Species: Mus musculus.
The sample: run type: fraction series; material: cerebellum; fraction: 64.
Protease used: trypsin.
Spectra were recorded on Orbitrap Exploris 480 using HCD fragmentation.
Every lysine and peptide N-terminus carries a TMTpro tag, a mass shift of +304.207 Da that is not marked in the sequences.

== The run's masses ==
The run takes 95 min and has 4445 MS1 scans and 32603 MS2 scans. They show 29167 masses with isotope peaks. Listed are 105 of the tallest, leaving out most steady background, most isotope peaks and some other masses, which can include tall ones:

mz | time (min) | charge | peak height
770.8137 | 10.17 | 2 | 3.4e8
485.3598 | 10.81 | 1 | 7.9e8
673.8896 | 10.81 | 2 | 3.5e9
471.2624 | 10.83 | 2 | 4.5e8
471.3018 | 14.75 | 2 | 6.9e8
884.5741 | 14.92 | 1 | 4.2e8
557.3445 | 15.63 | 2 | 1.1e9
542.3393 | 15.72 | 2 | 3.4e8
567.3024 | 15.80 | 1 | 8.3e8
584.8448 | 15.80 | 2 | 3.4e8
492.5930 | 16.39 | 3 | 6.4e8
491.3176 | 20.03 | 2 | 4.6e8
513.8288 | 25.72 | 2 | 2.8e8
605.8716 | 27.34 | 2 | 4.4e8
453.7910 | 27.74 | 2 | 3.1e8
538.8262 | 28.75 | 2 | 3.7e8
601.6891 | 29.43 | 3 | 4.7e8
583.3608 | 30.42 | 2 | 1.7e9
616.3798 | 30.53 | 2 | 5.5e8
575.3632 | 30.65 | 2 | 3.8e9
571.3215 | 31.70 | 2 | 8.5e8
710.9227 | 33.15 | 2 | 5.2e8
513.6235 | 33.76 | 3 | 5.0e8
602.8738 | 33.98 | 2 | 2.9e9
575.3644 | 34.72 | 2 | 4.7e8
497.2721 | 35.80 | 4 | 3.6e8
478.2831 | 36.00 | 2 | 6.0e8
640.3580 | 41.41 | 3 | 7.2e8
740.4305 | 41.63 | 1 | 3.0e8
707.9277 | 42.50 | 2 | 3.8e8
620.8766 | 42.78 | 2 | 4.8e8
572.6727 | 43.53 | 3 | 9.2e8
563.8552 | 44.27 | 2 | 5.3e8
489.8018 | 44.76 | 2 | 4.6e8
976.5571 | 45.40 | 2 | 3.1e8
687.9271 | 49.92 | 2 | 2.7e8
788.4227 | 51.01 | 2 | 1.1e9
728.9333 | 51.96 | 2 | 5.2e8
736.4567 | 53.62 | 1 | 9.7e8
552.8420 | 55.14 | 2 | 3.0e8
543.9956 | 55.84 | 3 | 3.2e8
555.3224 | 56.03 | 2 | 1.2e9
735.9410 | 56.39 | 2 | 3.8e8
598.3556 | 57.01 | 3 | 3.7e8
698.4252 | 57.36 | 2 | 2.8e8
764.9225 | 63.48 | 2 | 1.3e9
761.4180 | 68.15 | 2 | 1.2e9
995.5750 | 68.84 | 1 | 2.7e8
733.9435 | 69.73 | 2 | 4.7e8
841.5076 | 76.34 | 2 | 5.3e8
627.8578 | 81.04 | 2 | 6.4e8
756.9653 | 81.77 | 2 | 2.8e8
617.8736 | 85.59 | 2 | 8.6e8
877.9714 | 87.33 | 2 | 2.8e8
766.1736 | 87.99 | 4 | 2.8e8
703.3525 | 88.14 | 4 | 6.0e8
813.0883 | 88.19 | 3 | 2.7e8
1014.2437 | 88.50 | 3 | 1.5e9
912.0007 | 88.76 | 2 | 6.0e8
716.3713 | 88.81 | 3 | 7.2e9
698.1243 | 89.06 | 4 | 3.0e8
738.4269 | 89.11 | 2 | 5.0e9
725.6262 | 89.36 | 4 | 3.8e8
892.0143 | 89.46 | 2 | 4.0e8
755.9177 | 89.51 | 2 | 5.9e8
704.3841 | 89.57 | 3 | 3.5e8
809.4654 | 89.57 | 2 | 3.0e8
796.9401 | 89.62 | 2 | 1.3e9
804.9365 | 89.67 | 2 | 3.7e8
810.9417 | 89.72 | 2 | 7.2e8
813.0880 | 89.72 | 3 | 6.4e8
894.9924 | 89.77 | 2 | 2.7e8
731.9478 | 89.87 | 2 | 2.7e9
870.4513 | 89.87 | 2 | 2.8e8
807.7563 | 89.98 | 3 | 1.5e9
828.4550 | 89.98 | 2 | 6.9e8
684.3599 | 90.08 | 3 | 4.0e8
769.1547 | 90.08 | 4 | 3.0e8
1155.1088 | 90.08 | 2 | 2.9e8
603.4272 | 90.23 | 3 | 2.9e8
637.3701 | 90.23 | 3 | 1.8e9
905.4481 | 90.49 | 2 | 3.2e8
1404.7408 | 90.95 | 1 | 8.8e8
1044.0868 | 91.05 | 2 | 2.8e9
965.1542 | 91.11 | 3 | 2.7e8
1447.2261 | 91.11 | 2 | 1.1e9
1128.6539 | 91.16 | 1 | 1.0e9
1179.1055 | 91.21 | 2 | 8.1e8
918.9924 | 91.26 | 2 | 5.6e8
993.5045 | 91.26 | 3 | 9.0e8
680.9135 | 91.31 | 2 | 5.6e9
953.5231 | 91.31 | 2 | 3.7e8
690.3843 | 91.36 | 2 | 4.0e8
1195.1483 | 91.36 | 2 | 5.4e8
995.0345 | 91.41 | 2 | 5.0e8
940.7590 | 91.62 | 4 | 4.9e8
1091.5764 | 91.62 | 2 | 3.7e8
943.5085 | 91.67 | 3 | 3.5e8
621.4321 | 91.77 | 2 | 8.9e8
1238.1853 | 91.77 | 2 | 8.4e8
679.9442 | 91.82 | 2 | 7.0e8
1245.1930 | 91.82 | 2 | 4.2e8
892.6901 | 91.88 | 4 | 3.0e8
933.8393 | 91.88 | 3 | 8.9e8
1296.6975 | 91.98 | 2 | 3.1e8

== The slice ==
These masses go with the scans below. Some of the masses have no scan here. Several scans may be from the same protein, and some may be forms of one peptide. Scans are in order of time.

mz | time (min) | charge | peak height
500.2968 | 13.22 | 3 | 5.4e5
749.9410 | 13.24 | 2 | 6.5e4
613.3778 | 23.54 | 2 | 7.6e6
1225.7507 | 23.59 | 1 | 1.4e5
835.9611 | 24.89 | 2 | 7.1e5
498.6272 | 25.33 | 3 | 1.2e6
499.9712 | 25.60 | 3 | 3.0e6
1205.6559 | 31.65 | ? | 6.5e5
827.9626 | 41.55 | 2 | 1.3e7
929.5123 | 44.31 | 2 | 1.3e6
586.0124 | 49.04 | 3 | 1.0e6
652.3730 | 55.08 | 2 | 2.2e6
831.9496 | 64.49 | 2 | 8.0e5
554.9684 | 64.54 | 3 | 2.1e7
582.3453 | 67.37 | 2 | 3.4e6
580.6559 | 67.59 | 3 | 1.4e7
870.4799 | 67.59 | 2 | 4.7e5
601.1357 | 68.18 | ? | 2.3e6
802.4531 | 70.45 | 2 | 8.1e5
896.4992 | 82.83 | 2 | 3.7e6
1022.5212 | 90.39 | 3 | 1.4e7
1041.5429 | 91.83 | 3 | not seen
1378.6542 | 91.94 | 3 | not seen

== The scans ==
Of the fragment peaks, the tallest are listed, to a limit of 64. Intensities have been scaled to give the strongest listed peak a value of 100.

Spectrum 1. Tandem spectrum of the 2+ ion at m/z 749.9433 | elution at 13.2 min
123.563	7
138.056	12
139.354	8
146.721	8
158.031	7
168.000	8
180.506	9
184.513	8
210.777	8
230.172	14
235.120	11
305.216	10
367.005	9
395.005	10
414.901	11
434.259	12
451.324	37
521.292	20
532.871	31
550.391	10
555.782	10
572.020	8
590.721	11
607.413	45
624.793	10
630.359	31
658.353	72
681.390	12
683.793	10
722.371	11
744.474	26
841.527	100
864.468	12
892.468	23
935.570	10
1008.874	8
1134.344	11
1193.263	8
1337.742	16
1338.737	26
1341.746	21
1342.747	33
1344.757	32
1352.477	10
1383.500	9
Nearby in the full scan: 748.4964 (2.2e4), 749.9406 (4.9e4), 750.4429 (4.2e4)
Matched peaks: 235.120 -> internal HP; 305.216 -> whole tag; 434.259 -> b1; 451.324 -> y1; 521.292 -> b2; 550.391 -> y2; 607.413 -> y3; 630.359 -> a3; 658.353 -> b3; 744.474 -> y4; 841.527 -> y5; 864.468 -> a5; 892.468 -> b5
Likeliest peptide: ESHPHGVK, probability 99%

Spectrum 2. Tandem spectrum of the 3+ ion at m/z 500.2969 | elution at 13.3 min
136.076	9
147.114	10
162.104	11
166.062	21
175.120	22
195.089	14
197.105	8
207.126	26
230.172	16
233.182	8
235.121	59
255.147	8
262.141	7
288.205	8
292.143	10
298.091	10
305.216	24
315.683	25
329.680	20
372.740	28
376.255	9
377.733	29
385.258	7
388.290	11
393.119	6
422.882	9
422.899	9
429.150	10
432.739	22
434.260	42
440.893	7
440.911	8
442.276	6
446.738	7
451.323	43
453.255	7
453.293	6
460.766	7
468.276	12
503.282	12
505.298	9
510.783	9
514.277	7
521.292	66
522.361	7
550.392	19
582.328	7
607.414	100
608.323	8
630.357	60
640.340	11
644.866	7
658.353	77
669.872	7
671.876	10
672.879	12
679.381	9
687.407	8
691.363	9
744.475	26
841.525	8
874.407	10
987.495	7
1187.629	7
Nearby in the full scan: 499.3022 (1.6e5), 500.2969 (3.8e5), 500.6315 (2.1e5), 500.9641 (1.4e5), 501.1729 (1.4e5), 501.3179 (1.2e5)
Same neutral mass as scan 1, in a different charge state and at about the same time. The peaks in common include scan 1's b1, b2, b3, y1, y2, y3, y4 and y5.
Matched peaks: 195.089 -> internal HG; 207.126 -> internal HP-CO; 235.121 -> internal HP; 292.143 -> internal PHG; 305.216 -> whole tag; 329.680 -> b3^2; 372.740 -> y4^2; 434.260 -> b1; 446.738 -> b5^2; 451.323 -> y1; 503.282 -> b2-H2O; 521.292 -> b2; 550.392 -> y2; 607.414 -> y3; 630.357 -> a3; 640.340 -> b3-H2O; 658.353 -> b3; 744.475 -> y4; 841.525 -> y5
Likeliest peptide: ESHPHGVK, probability 99%

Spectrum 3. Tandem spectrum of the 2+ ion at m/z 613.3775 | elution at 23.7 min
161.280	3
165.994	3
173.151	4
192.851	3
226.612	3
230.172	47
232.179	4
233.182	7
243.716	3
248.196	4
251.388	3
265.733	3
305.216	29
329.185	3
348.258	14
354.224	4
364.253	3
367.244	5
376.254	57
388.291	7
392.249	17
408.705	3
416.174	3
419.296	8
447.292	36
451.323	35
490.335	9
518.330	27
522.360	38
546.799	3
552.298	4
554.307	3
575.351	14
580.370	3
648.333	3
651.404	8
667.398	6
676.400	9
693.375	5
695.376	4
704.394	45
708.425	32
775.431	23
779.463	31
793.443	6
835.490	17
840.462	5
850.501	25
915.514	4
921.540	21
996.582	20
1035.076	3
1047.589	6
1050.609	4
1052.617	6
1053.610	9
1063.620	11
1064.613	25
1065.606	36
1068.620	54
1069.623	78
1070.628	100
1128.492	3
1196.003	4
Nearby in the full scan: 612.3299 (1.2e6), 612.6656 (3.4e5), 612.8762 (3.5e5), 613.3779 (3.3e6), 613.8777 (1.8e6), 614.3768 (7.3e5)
Matched peaks: 305.216 -> whole tag; 348.258 -> a1; 376.254 -> b1; 419.296 -> a2; 447.292 -> b2; 451.323 -> y1; 490.335 -> a3; 518.330 -> b3; 522.360 -> y2; 575.351 -> b4; 651.404 -> y3; 676.400 -> a5; 704.394 -> b5; 708.425 -> y4; 775.431 -> b6; 779.463 -> y5; 850.501 -> y6
Likeliest peptide: AAAGEAK, probability 99%

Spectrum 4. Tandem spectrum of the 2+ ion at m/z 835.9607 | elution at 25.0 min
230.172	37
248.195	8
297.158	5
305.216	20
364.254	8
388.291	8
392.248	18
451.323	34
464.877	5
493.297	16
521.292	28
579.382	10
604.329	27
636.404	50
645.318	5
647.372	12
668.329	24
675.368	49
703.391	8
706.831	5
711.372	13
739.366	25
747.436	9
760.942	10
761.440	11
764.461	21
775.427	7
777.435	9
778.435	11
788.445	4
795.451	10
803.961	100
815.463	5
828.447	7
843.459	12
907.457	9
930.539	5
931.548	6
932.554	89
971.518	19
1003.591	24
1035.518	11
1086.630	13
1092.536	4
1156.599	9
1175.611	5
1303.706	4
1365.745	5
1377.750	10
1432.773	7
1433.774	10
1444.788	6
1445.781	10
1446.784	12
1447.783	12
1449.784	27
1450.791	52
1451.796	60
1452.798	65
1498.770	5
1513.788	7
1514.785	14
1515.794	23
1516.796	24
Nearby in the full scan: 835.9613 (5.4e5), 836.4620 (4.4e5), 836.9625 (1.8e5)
Matched peaks: 297.158 -> internal PAQ; 305.216 -> whole tag; 364.254 -> a1; 392.248 -> b1; 451.323 -> y1; 493.297 -> a2; 521.292 -> b2; 579.382 -> y2; 604.329 -> b3-CH4SO; 636.404 -> y3; 668.329 -> b3; 675.368 -> b4-CH4SO; 711.372 -> a4; 739.366 -> b4; 747.436 -> y4-NH3; 764.461 -> y4; 803.961 -> prec-CH4SO^2; 843.459 -> b6-CH4SO; 907.457 -> b6; 932.554 -> y6; 971.518 -> b7-CH4SO; 1003.591 -> y7; 1035.518 -> b7; 1086.630 -> y8-CH4SO; 1092.536 -> b8; 1156.599 -> b9-CH4SO
Likeliest peptide: SEM[+15.9949]APAQGQK, probability 99%

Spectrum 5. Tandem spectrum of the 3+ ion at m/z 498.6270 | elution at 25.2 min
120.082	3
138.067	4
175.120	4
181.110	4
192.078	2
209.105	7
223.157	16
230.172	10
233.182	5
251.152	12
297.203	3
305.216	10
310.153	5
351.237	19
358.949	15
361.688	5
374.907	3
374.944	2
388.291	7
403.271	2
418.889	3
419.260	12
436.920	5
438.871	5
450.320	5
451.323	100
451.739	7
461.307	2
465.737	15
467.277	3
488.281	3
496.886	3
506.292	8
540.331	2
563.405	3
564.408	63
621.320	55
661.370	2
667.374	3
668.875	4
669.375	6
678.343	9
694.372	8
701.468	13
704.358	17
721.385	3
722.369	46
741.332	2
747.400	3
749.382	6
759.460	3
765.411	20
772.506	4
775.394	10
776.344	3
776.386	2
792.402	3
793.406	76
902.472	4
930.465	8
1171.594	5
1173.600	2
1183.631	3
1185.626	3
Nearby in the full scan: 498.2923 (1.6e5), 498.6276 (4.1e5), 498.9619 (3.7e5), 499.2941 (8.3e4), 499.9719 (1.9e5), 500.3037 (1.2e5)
Matched peaks: 181.110 -> internal AH-CO; 209.105 -> internal AH; 223.157 -> internal HI-CO; 251.152 -> internal HI; 305.216 -> whole tag; 310.153 -> internal TAH; 351.237 -> y3^2; 419.260 -> b1; 451.323 -> y1; 465.737 -> b6^2; 488.281 -> b2-H2O; 506.292 -> b2; 564.408 -> y2; 621.320 -> b3; 694.372 -> a4; 701.468 -> y3; 704.358 -> b4-H2O; 722.369 -> b4; 765.411 -> a5; 772.506 -> y4; 775.394 -> b5-H2O; 776.386 -> b5-NH3; 793.406 -> b5; 902.472 -> a6; 930.465 -> b6
Likeliest peptide: NSDTAHIK, probability 99%

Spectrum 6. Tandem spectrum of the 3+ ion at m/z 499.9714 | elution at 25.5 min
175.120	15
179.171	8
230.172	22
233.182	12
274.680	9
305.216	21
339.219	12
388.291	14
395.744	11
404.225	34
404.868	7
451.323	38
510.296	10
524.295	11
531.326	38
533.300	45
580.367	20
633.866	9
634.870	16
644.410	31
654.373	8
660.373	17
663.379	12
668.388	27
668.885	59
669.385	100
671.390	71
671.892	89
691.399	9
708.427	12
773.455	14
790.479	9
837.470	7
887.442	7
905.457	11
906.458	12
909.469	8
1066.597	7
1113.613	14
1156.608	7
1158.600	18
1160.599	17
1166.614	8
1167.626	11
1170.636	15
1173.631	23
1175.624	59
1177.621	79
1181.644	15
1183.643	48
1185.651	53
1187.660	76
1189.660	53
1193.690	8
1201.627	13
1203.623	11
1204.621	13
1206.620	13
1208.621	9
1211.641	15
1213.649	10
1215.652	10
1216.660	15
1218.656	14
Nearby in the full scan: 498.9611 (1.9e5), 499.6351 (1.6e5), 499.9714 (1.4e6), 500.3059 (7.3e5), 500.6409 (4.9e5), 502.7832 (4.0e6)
Matched peaks: 274.680 -> b2^2; 305.216 -> whole tag; 395.744 -> b4^2; 451.323 -> y1; 524.295 -> b6^2; 531.326 -> b2-NH3; 580.367 -> y2; 644.410 -> b3-NH3; 691.399 -> y3-NH3; 708.427 -> y3; 773.455 -> b4-NH3; 790.479 -> b4; 837.470 -> y4
Likeliest peptide: SRLEQEK, probability 85% or other, probability 15%

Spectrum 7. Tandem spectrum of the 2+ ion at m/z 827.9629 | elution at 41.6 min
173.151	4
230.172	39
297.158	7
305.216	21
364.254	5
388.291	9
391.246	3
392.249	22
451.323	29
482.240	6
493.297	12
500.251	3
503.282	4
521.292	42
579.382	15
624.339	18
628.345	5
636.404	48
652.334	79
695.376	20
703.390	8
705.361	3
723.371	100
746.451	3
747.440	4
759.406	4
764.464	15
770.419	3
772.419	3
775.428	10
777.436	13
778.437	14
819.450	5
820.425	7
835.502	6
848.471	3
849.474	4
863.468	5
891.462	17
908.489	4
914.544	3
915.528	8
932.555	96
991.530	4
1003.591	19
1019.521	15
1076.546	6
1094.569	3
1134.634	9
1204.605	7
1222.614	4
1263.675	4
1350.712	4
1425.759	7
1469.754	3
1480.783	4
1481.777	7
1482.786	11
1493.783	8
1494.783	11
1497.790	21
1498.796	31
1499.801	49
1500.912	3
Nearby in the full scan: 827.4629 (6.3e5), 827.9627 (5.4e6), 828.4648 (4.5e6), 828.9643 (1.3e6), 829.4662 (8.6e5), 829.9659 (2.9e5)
Compared with scan 4, the neutral mass is about 16.00 Da lighter. The peaks in common include that scan's b1, b2, y1, y2, y3, y4, y6 and y7. Moved by the same mass: that scan's b3 to 652.334, b4 to 723.371, b6 to 891.462, b7 to 1019.521, b8 to 1076.546.
Matched peaks: 297.158 -> internal PAQ; 305.216 -> whole tag; 364.254 -> a1; 392.249 -> b1; 451.323 -> y1; 482.240 -> internal PAQGQ; 493.297 -> a2; 503.282 -> b2-H2O; 521.292 -> b2; 579.382 -> y2; 624.339 -> a3; 636.404 -> y3; 652.334 -> b3; 695.376 -> a4; 705.361 -> b4-H2O; 723.371 -> b4; 746.451 -> y4-H2O; 747.440 -> y4-NH3; 764.464 -> y4; 819.450 -> prec-NH3^2; 820.425 -> b5; 835.502 -> y5; 863.468 -> a6; 891.462 -> b6; 915.528 -> y6-NH3; 932.555 -> y6; 991.530 -> a7; 1003.591 -> y7; 1019.521 -> b7; 1076.546 -> b8; 1134.634 -> y8; 1204.605 -> b9; 1263.675 -> y9
Likeliest peptide: SEMAPAQGQK, probability 99%

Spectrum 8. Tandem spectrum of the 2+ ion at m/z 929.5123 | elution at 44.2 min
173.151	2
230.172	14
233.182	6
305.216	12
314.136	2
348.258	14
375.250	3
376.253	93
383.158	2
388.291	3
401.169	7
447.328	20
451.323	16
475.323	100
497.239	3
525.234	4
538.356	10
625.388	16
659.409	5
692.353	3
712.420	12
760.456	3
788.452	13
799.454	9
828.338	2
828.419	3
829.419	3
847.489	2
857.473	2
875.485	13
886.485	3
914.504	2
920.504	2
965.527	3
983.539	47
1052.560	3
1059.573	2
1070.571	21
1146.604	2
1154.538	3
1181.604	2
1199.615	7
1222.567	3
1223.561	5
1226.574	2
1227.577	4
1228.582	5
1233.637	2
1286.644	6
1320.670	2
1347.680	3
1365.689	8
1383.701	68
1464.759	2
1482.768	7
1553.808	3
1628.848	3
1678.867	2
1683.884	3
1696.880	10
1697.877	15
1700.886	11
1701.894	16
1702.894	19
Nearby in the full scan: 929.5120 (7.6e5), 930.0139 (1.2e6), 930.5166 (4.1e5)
Matched peaks: 305.216 -> whole tag; 314.136 -> internal PSE; 348.258 -> a1; 376.253 -> b1; 401.169 -> internal PSES; 447.328 -> a2; 451.323 -> y1; 475.323 -> b2; 538.356 -> y2; 625.388 -> y3; 659.409 -> b4; 692.353 -> y11^2; 712.420 -> y4; 760.456 -> a5; 788.452 -> b5; 799.454 -> y5; 847.489 -> a6; 857.473 -> b6-H2O; 875.485 -> b6; 886.485 -> y6; 920.504 -> prec-H2O^2; 965.527 -> y7-H2O; 983.539 -> y7; 1052.560 -> y8-H2O; 1059.573 -> b8; 1070.571 -> y8; 1146.604 -> b9; 1181.604 -> y9-H2O; 1199.615 -> y9; 1233.637 -> b10; 1286.644 -> y10; 1320.670 -> b11; 1365.689 -> y11-H2O; 1383.701 -> y11; 1464.759 -> y12-H2O; 1482.768 -> y12
Likeliest peptide: AVPSESPSSSSSK, probability 99%

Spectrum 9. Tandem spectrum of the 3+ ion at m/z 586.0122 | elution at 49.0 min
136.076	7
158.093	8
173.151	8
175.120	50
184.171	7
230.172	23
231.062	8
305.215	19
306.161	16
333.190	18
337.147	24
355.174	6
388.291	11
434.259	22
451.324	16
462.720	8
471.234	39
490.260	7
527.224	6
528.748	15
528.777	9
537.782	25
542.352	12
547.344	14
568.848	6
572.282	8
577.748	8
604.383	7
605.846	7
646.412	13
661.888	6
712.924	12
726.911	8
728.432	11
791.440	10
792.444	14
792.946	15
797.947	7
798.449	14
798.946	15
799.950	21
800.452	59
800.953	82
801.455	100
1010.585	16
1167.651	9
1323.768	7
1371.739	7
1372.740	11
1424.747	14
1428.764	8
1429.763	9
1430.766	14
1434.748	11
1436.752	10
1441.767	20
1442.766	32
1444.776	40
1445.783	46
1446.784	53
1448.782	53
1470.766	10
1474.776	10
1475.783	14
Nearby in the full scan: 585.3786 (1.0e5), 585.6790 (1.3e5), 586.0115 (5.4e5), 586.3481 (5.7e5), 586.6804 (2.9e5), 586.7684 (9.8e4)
Matched peaks: 158.093 -> y1-NH3; 175.120 -> y1; 305.215 -> whole tag; 333.190 -> y3; 434.259 -> b1; 547.344 -> b2; 604.383 -> b5^2; 646.412 -> b3; 661.888 -> y9^2
Likeliest peptide: ELVEKSEASR, probability 90%

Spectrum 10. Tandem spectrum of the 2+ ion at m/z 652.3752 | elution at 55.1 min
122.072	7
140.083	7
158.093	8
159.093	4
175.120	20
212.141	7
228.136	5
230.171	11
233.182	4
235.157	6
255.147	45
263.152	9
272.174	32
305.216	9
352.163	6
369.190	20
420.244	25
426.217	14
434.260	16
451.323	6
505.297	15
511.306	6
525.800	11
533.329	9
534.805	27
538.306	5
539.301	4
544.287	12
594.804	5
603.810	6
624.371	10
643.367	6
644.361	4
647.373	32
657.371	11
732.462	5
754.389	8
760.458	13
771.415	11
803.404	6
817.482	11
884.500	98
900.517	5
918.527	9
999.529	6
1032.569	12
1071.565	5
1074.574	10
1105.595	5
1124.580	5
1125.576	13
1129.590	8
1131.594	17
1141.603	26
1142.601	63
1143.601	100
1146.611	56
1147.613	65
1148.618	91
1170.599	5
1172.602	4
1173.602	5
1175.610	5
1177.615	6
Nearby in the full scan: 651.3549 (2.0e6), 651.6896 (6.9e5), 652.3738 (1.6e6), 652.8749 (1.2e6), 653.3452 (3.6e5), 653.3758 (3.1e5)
Matched peaks: 158.093 -> y1-NH3; 175.120 -> y1; 255.147 -> y2-NH3; 272.174 -> y2; 305.216 -> whole tag; 369.190 -> y3-NH3; 420.244 -> b1; 533.329 -> b2; 544.287 -> y5; 643.367 -> prec-H2O^2; 647.373 -> b3; 657.371 -> y6; 732.462 -> a4; 754.389 -> y7-NH3; 760.458 -> b4; 771.415 -> y7; 817.482 -> b5; 884.500 -> y8; 900.517 -> b6-H2O; 918.527 -> b6; 1032.569 -> b7
Likeliest peptide: DLNLGTNPR, probability 99%

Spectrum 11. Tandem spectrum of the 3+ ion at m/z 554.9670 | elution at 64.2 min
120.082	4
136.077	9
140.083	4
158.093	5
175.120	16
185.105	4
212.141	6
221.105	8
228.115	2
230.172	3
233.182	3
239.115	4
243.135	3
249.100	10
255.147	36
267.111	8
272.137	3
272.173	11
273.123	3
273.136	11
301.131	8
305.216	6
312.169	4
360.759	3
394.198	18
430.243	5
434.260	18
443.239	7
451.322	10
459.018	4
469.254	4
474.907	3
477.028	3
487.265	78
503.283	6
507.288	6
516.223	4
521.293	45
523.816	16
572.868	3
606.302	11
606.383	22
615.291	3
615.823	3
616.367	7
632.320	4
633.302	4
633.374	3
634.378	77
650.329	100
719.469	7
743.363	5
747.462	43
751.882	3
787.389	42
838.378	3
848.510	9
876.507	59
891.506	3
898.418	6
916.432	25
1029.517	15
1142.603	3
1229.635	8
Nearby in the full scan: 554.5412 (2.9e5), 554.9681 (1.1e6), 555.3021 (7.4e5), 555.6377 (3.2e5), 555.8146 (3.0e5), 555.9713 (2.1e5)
Matched peaks: 136.077 -> Y immonium; 158.093 -> y1-NH3; 175.120 -> y1; 239.115 -> internal EH-CO; 243.135 -> internal LE; 249.100 -> internal EH-H2O; 255.147 -> y2-NH3; 267.111 -> internal EH; 272.173 -> y2; 273.136 -> internal HY-CO; 301.131 -> internal HY; 305.216 -> whole tag; 394.198 -> y7^2; 430.243 -> y4; 434.260 -> b1; 469.254 -> y5-H2O; 487.265 -> y5; 503.283 -> b2-H2O; 507.288 -> b6^2; 521.293 -> b2; 606.383 -> a3; 616.367 -> b3-H2O; 632.320 -> y6-H2O; 633.302 -> y6-NH3; 634.378 -> b3; 650.329 -> y6; 719.469 -> a4; 747.462 -> b4; 787.389 -> y7; 848.510 -> a5; 876.507 -> b5; 898.418 -> y8-H2O; 916.432 -> y8; 1029.517 -> y9; 1142.603 -> y10; 1229.635 -> y11
Likeliest peptide: ESLLEHYGGTPR, probability 99%

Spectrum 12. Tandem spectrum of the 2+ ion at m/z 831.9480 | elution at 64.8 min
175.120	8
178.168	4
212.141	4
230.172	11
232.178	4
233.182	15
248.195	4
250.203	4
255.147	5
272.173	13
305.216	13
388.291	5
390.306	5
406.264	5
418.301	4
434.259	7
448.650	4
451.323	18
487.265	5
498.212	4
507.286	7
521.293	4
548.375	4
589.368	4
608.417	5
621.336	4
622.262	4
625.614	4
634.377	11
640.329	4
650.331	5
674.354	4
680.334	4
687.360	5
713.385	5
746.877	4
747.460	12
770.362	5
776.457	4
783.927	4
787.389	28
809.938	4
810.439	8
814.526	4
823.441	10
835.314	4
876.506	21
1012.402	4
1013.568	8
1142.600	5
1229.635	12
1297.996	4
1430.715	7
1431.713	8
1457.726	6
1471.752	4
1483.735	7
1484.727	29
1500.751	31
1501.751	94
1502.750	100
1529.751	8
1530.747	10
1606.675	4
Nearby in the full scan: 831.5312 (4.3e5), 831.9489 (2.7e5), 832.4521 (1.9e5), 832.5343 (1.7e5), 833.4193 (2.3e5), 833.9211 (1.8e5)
The same neutral mass as scan 11, at another charge. Shared peaks include that scan's b6^2, y1, y2, y5, y6, y7, y10 and y11.
Matched peaks: 175.120 -> y1; 255.147 -> y2-NH3; 272.173 -> y2; 305.216 -> whole tag; 406.264 -> a1; 434.259 -> b1; 487.265 -> y5; 507.286 -> b6^2; 521.293 -> b2; 634.377 -> b3; 650.331 -> y6; 687.360 -> b10-H2O^2; 747.460 -> b4; 770.362 -> y7-NH3; 787.389 -> y7; 823.441 -> prec-NH3^2; 876.506 -> b5; 1013.568 -> b6; 1142.600 -> y10; 1229.635 -> y11
Likeliest peptide: ESLLEHYGGTPR, probability 99%

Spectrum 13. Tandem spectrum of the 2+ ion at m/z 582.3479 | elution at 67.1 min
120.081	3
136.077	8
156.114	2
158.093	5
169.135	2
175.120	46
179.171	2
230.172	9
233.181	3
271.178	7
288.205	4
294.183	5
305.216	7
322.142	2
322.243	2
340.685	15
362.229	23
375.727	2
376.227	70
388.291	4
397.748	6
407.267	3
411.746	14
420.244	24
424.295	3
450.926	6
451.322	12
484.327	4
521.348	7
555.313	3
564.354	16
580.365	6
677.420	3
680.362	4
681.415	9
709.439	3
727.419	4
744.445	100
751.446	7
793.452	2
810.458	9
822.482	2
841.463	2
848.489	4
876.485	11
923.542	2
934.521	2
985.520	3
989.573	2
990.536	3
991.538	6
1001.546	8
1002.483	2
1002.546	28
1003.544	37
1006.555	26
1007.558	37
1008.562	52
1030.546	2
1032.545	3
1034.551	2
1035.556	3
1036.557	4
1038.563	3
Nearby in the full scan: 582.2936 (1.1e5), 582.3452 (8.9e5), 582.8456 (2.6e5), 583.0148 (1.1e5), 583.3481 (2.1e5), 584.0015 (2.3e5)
Matched peaks: 136.077 -> Y immonium; 158.093 -> y1-NH3; 175.120 -> y1; 271.178 -> y2-NH3; 288.205 -> y2; 294.183 -> internal PPV; 305.216 -> whole tag; 407.267 -> internal PPVL; 420.244 -> b1; 484.327 -> y4; 555.313 -> a2; 564.354 -> y5-NH3; 680.362 -> b3; 727.419 -> y6-NH3; 744.445 -> y6; 848.489 -> a5; 876.485 -> b5; 989.573 -> b6
Likeliest peptide: DYPPVLR, probability 80% or other, probability 20%

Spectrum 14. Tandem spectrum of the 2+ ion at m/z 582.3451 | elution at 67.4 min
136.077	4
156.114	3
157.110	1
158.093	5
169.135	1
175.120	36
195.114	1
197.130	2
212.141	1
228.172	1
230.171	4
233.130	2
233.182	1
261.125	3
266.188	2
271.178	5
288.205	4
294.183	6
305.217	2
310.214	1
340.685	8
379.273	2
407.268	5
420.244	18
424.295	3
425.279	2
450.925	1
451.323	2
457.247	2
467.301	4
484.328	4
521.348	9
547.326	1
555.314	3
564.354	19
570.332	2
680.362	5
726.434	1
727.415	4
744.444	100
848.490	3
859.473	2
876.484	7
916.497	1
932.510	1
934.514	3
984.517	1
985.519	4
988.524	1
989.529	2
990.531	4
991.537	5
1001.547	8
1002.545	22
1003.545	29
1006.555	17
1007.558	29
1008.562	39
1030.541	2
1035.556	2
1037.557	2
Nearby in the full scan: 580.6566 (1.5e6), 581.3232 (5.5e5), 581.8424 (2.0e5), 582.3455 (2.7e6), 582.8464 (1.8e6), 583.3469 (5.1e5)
Matched peaks: 136.077 -> Y immonium; 157.110 -> y1-H2O; 158.093 -> y1-NH3; 169.135 -> internal PV-CO; 175.120 -> y1; 195.114 -> internal PP; 197.130 -> internal PV; 233.130 -> internal YP-CO; 261.125 -> internal YP; 271.178 -> y2-NH3; 288.205 -> y2; 294.183 -> internal PPV; 305.217 -> whole tag; 310.214 -> internal PVL; 407.268 -> internal PPVL; 420.244 -> b1; 457.247 -> internal YPPV; 467.301 -> y4-NH3; 484.328 -> y4; 555.314 -> a2; 564.354 -> y5-NH3; 680.362 -> b3; 727.415 -> y6-NH3; 744.444 -> y6; 848.490 -> a5; 876.484 -> b5
Likeliest peptide: DYPPVLR, probability 70% or other, probability 30%

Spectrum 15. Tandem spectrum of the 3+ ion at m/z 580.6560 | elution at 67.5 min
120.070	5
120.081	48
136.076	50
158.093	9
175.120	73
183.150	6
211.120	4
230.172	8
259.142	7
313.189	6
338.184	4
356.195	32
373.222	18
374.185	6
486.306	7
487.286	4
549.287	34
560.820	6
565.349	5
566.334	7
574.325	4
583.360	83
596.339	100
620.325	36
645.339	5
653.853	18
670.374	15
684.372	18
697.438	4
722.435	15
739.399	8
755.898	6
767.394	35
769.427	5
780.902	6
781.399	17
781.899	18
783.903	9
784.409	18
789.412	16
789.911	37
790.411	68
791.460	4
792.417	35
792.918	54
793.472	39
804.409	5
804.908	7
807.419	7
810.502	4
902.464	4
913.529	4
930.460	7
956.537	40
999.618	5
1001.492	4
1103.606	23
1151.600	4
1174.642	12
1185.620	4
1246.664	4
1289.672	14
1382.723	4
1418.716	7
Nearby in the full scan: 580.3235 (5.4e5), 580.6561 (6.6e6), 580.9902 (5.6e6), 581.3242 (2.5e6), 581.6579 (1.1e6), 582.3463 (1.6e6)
Matched peaks: 120.081 -> F immonium; 136.076 -> Y immonium; 158.093 -> y1-NH3; 175.120 -> y1; 259.142 -> y2-NH3; 356.195 -> y3-NH3; 373.222 -> y3; 486.306 -> y4; 487.286 -> y8^2; 549.287 -> b2; 560.820 -> y9^2; 565.349 -> y5-H2O; 566.334 -> y5-NH3; 583.360 -> y5; 596.339 -> y10^2; 620.325 -> b3; 645.339 -> y11-NH3^2; 653.853 -> y11^2; 684.372 -> b9^2; 722.435 -> y6-NH3; 739.399 -> a4; 767.394 -> b4; 793.472 -> y7-NH3; 810.502 -> y7; 902.464 -> a5; 930.460 -> b5; 956.537 -> y8-NH3; 1001.492 -> b6; 1103.606 -> y9-NH3; 1174.642 -> y10-NH3; 1289.672 -> y11-NH3
Likeliest peptide: EDAFYARPLPTR, probability 99%

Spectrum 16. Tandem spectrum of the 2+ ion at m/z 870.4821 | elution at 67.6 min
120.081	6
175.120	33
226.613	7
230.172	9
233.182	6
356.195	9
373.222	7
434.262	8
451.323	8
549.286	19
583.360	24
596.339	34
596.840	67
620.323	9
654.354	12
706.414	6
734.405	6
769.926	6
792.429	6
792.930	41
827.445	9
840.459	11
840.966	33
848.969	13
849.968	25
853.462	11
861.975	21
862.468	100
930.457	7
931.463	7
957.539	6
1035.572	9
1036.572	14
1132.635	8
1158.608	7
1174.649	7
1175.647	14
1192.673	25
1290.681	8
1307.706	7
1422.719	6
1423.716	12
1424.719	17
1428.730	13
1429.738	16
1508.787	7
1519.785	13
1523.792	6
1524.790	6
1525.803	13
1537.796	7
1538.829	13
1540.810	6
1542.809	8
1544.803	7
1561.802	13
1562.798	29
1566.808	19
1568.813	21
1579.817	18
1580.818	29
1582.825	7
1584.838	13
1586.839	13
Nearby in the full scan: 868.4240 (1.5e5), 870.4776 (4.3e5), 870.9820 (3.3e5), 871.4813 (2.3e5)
Same neutral mass as scan 15, in a different charge state and at about the same time. Shared peaks include scan 15's b2, b3, b5, y1, y3, y5 and y10^2.
Matched peaks: 120.081 -> F immonium; 175.120 -> y1; 356.195 -> y3-NH3; 373.222 -> y3; 434.262 -> b1; 549.286 -> b2; 583.360 -> y5; 596.339 -> y10^2; 620.323 -> b3; 930.457 -> b5; 931.463 -> b5 isotope; 1174.649 -> y10-NH3
Likeliest peptide: EDAFYARPLPTR, probability 99%

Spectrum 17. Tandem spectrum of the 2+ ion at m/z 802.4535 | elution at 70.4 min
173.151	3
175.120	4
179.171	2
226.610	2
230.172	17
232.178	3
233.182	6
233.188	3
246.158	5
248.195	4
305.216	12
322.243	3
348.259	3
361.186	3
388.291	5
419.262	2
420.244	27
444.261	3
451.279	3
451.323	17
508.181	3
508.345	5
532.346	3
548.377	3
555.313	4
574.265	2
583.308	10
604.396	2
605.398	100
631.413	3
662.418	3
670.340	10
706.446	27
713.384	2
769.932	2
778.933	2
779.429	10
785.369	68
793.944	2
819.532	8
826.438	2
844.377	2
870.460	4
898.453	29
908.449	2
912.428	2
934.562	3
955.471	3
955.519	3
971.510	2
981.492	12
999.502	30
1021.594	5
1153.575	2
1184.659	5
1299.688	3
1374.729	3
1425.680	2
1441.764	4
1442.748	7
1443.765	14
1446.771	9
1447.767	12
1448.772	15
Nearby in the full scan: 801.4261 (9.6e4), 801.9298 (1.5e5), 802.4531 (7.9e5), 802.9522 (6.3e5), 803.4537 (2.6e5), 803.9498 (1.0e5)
Matched peaks: 305.216 -> whole tag; 420.244 -> b1; 451.323 -> y1; 508.345 -> y2; 555.313 -> a2; 583.308 -> b2; 605.398 -> y3; 670.340 -> b3; 706.446 -> y4; 785.369 -> b4; 793.944 -> prec-NH3^2; 819.532 -> y5; 870.460 -> a5; 898.453 -> b5; 934.562 -> y6; 971.510 -> a6; 981.492 -> b6-H2O; 999.502 -> b6; 1021.594 -> y7; 1153.575 -> b8; 1184.659 -> y8
Likeliest peptide: DYSDITPGK, probability 99%

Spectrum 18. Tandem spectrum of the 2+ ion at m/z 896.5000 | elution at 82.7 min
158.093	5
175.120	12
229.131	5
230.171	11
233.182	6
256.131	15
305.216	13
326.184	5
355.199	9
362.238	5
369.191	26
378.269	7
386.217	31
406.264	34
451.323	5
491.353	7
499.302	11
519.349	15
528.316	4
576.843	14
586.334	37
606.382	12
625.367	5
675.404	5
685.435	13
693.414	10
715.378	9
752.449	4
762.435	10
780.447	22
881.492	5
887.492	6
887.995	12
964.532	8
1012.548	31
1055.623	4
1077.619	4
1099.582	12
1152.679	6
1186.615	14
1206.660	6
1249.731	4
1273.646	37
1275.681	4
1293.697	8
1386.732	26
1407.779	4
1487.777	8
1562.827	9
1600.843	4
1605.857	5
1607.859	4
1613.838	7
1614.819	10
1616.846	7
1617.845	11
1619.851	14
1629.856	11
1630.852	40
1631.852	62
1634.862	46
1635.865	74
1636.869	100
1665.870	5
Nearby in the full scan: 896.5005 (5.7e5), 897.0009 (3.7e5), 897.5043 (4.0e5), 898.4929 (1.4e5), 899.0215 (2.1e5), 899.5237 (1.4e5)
Matched peaks: 158.093 -> y1-NH3; 175.120 -> y1; 305.216 -> whole tag; 355.199 -> internal SLPG; 369.191 -> y4-NH3; 378.269 -> a1; 386.217 -> y4; 406.264 -> b1; 491.353 -> a2; 499.302 -> y5; 519.349 -> b2; 586.334 -> y6; 606.382 -> b3; 675.404 -> b4-H2O; 693.414 -> b4; 715.378 -> y7; 752.449 -> a5; 762.435 -> b5-H2O; 780.447 -> b5; 887.492 -> prec-H2O^2; 887.995 -> prec-H2O^2 isotope; 964.532 -> b7; 1012.548 -> y10; 1077.619 -> b8; 1099.582 -> y11; 1186.615 -> y12; 1206.660 -> b9; 1273.646 -> y13; 1275.681 -> b10-H2O; 1293.697 -> b10; 1386.732 -> y14
Likeliest peptide: TISSSPSIESLPGGR, probability 99%

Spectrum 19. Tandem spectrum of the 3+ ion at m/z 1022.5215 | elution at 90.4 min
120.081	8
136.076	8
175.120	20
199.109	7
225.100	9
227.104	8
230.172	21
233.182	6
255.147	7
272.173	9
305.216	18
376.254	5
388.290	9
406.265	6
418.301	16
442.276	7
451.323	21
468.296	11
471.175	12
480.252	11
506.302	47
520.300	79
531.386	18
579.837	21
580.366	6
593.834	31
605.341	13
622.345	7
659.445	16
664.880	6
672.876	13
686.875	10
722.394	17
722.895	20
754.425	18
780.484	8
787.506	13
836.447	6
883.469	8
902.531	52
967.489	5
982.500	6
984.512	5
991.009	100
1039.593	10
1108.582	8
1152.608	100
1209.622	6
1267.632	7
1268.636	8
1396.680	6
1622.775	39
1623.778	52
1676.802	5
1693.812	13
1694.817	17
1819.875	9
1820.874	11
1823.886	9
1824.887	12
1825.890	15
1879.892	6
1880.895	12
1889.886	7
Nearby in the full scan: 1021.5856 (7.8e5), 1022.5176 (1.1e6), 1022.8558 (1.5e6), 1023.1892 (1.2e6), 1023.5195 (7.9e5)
Matched peaks: 120.081 -> F immonium; 175.120 -> y1; 199.109 -> internal TP; 227.104 -> internal PE; 255.147 -> y2-NH3; 272.173 -> y2; 305.216 -> whole tag; 418.301 -> b1; 468.296 -> y4; 471.175 -> internal PEED; 520.300 -> b6^2; 531.386 -> b2; 593.834 -> b7^2; 659.445 -> b3; 686.875 -> b8^2; 722.394 -> b9^2; 722.895 -> b9^2 isotope; 754.425 -> y8; 787.506 -> b4; 883.469 -> y9; 902.531 -> b5; 967.489 -> y10-NH3; 984.512 -> y10; 1039.593 -> b6; 1152.608 -> y12; 1267.632 -> y13; 1268.636 -> y13 isotope; 1396.680 -> y14; 1622.775 -> y16; 1623.778 -> y16 isotope; 1693.812 -> y17; 1694.817 -> y17 isotope; 1879.892 -> y18; 1880.895 -> y18 isotope
Likeliest peptide: LIQQDHFWAPEEDPATEGGATPVPR, probability 99%

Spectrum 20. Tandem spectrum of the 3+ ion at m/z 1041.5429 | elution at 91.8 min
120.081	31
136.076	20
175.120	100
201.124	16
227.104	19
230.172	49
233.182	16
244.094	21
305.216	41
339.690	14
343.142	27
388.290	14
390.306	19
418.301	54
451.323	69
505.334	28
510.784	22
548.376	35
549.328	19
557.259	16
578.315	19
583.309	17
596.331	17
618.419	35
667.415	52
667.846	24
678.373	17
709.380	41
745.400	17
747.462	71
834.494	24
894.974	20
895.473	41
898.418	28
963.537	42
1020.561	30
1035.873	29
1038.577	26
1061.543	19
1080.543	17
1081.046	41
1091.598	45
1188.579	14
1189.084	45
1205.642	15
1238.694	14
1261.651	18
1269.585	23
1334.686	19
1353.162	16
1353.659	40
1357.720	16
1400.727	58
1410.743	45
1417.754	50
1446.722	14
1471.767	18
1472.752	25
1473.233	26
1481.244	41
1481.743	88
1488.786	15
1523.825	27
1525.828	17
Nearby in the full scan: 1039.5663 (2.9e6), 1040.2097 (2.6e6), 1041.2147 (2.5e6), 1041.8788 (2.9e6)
Matched peaks: 120.081 -> F immonium; 175.120 -> y1; 201.124 -> internal SL; 227.104 -> internal PE; 244.094 -> internal NE; 305.216 -> whole tag; 339.690 -> y5^2; 390.306 -> a1; 418.301 -> b1; 505.334 -> b2; 549.328 -> y4; 596.331 -> y10^2; 618.419 -> b3; 678.373 -> y5; 709.380 -> y12^2; 747.462 -> b4; 834.494 -> b5; 894.974 -> y17^2; 895.473 -> y17^2 isotope; 963.537 -> b6; 1020.561 -> b7; 1035.873 -> prec-NH3^3; 1061.543 -> y9-NH3; 1080.543 -> y21^2; 1081.046 -> y21^2 isotope; 1091.598 -> b8; 1188.579 -> y23^2; 1205.642 -> b9; 1334.686 -> b10; 1353.162 -> y26^2; 1353.659 -> y26^2 isotope; 1400.727 -> y12-NH3; 1417.754 -> y12; 1471.767 -> y13-NH3; 1488.786 -> y13
Likeliest peptide: LSLESEGANEGATAAPELSALEEAFRR, probability 99%

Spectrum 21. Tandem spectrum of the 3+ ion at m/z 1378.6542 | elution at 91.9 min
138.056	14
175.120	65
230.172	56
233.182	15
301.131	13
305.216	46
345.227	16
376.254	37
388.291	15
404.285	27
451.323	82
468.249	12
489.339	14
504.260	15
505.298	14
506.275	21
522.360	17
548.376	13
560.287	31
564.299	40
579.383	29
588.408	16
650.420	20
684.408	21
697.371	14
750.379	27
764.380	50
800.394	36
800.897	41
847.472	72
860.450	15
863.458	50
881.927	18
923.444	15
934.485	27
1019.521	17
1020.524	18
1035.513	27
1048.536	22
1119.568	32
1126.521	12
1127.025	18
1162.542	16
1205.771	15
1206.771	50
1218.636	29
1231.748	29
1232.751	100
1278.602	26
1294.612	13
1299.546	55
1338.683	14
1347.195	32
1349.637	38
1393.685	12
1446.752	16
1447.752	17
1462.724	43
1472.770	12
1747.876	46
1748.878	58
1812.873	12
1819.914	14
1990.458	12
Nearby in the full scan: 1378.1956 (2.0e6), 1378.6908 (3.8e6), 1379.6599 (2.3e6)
Matched peaks: 175.120 -> y1; 305.216 -> whole tag; 506.275 -> y4; 564.299 -> b3; 750.379 -> b4; 800.394 -> b12^2; 800.897 -> b12^2 isotope; 863.458 -> b5; 881.927 -> b13^2; 923.444 -> y8-CH4SO; 1035.513 -> b7; 1126.521 -> b17^2; 1127.025 -> b17^2 isotope; 1278.602 -> b9; 1294.612 -> y11-CH4SO; 1349.637 -> b10; 1393.685 -> y12-CH4SO; 1462.724 -> b11; 1747.876 -> y16-CH4SO; 1748.878 -> y16-CH4SO isotope
Likeliest peptide: GSDWLGDQDAIHYMTEQAPASVVELENYGM[+15.9949]PFSR, probability 85% or other, probability 15%

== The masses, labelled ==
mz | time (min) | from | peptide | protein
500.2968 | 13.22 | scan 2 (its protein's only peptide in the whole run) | ESHPHGVK | Smap (rests on one peptide)
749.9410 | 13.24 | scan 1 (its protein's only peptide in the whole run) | ESHPHGVK | Smap (rests on one peptide)
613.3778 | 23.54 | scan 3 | AAAGEAK | Rrbp1
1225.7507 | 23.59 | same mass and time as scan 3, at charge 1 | AAAGEAK | Rrbp1
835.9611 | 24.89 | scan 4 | SEM[+15.9949]APAQGQK | Rrbp1
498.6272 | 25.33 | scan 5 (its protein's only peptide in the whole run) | NSDTAHIK | Arid4b (rests on one peptide)
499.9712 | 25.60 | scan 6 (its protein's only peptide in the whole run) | SRLEQEK | Mad1l1 (rests on one peptide)
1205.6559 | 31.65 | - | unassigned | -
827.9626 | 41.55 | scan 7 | SEMAPAQGQK | Rrbp1
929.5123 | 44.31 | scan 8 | AVPSESPSSSSSK | Gtf2e2
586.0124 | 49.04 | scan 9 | ELVEKSEASR | Rrbp1
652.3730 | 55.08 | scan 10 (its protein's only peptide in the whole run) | DLNLGTNPR | Urgcp (rests on one peptide)
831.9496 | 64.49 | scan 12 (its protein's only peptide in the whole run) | ESLLEHYGGTPR | Nid2 (rests on one peptide)
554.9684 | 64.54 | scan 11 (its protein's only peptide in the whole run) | ESLLEHYGGTPR | Nid2 (rests on one peptide)
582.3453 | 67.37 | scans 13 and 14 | DYPPVLR (uncertain) | Supt6h, if the peptide is right
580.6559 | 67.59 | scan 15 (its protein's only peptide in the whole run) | EDAFYARPLPTR | Mboat7 (rests on one peptide)
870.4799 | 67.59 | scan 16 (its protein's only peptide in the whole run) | EDAFYARPLPTR | Mboat7 (rests on one peptide)
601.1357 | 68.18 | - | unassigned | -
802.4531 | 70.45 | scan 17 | DYSDITPGK | Gtf2e2
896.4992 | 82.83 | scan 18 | TISSSPSIESLPGGR | Tbc1d5
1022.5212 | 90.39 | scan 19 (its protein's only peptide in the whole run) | LIQQDHFWAPEEDPATEGGATPVPR | Carmil2 (rests on one peptide)
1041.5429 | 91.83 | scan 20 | LSLESEGANEGATAAPELSALEEAFRR | Tppp
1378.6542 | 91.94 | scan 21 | GSDWLGDQDAIHYMTEQAPASVVELENYGM[+15.9949]PFSR | Sdha

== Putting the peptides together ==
- Scans 3, 4, 7 and 9: 3 peptides of Ribosome-binding protein 1 (Rrbp1, Q99PL5). These scans cover residues 803-812, 940-946 and 1040-1049 of its 1605 residues.
- Scans 8 and 17: 2 peptides of General transcription factor IIE subunit 2 (Gtf2e2, Q9D902). These scans cover residues 26-38 and 284-292 of its 292 residues.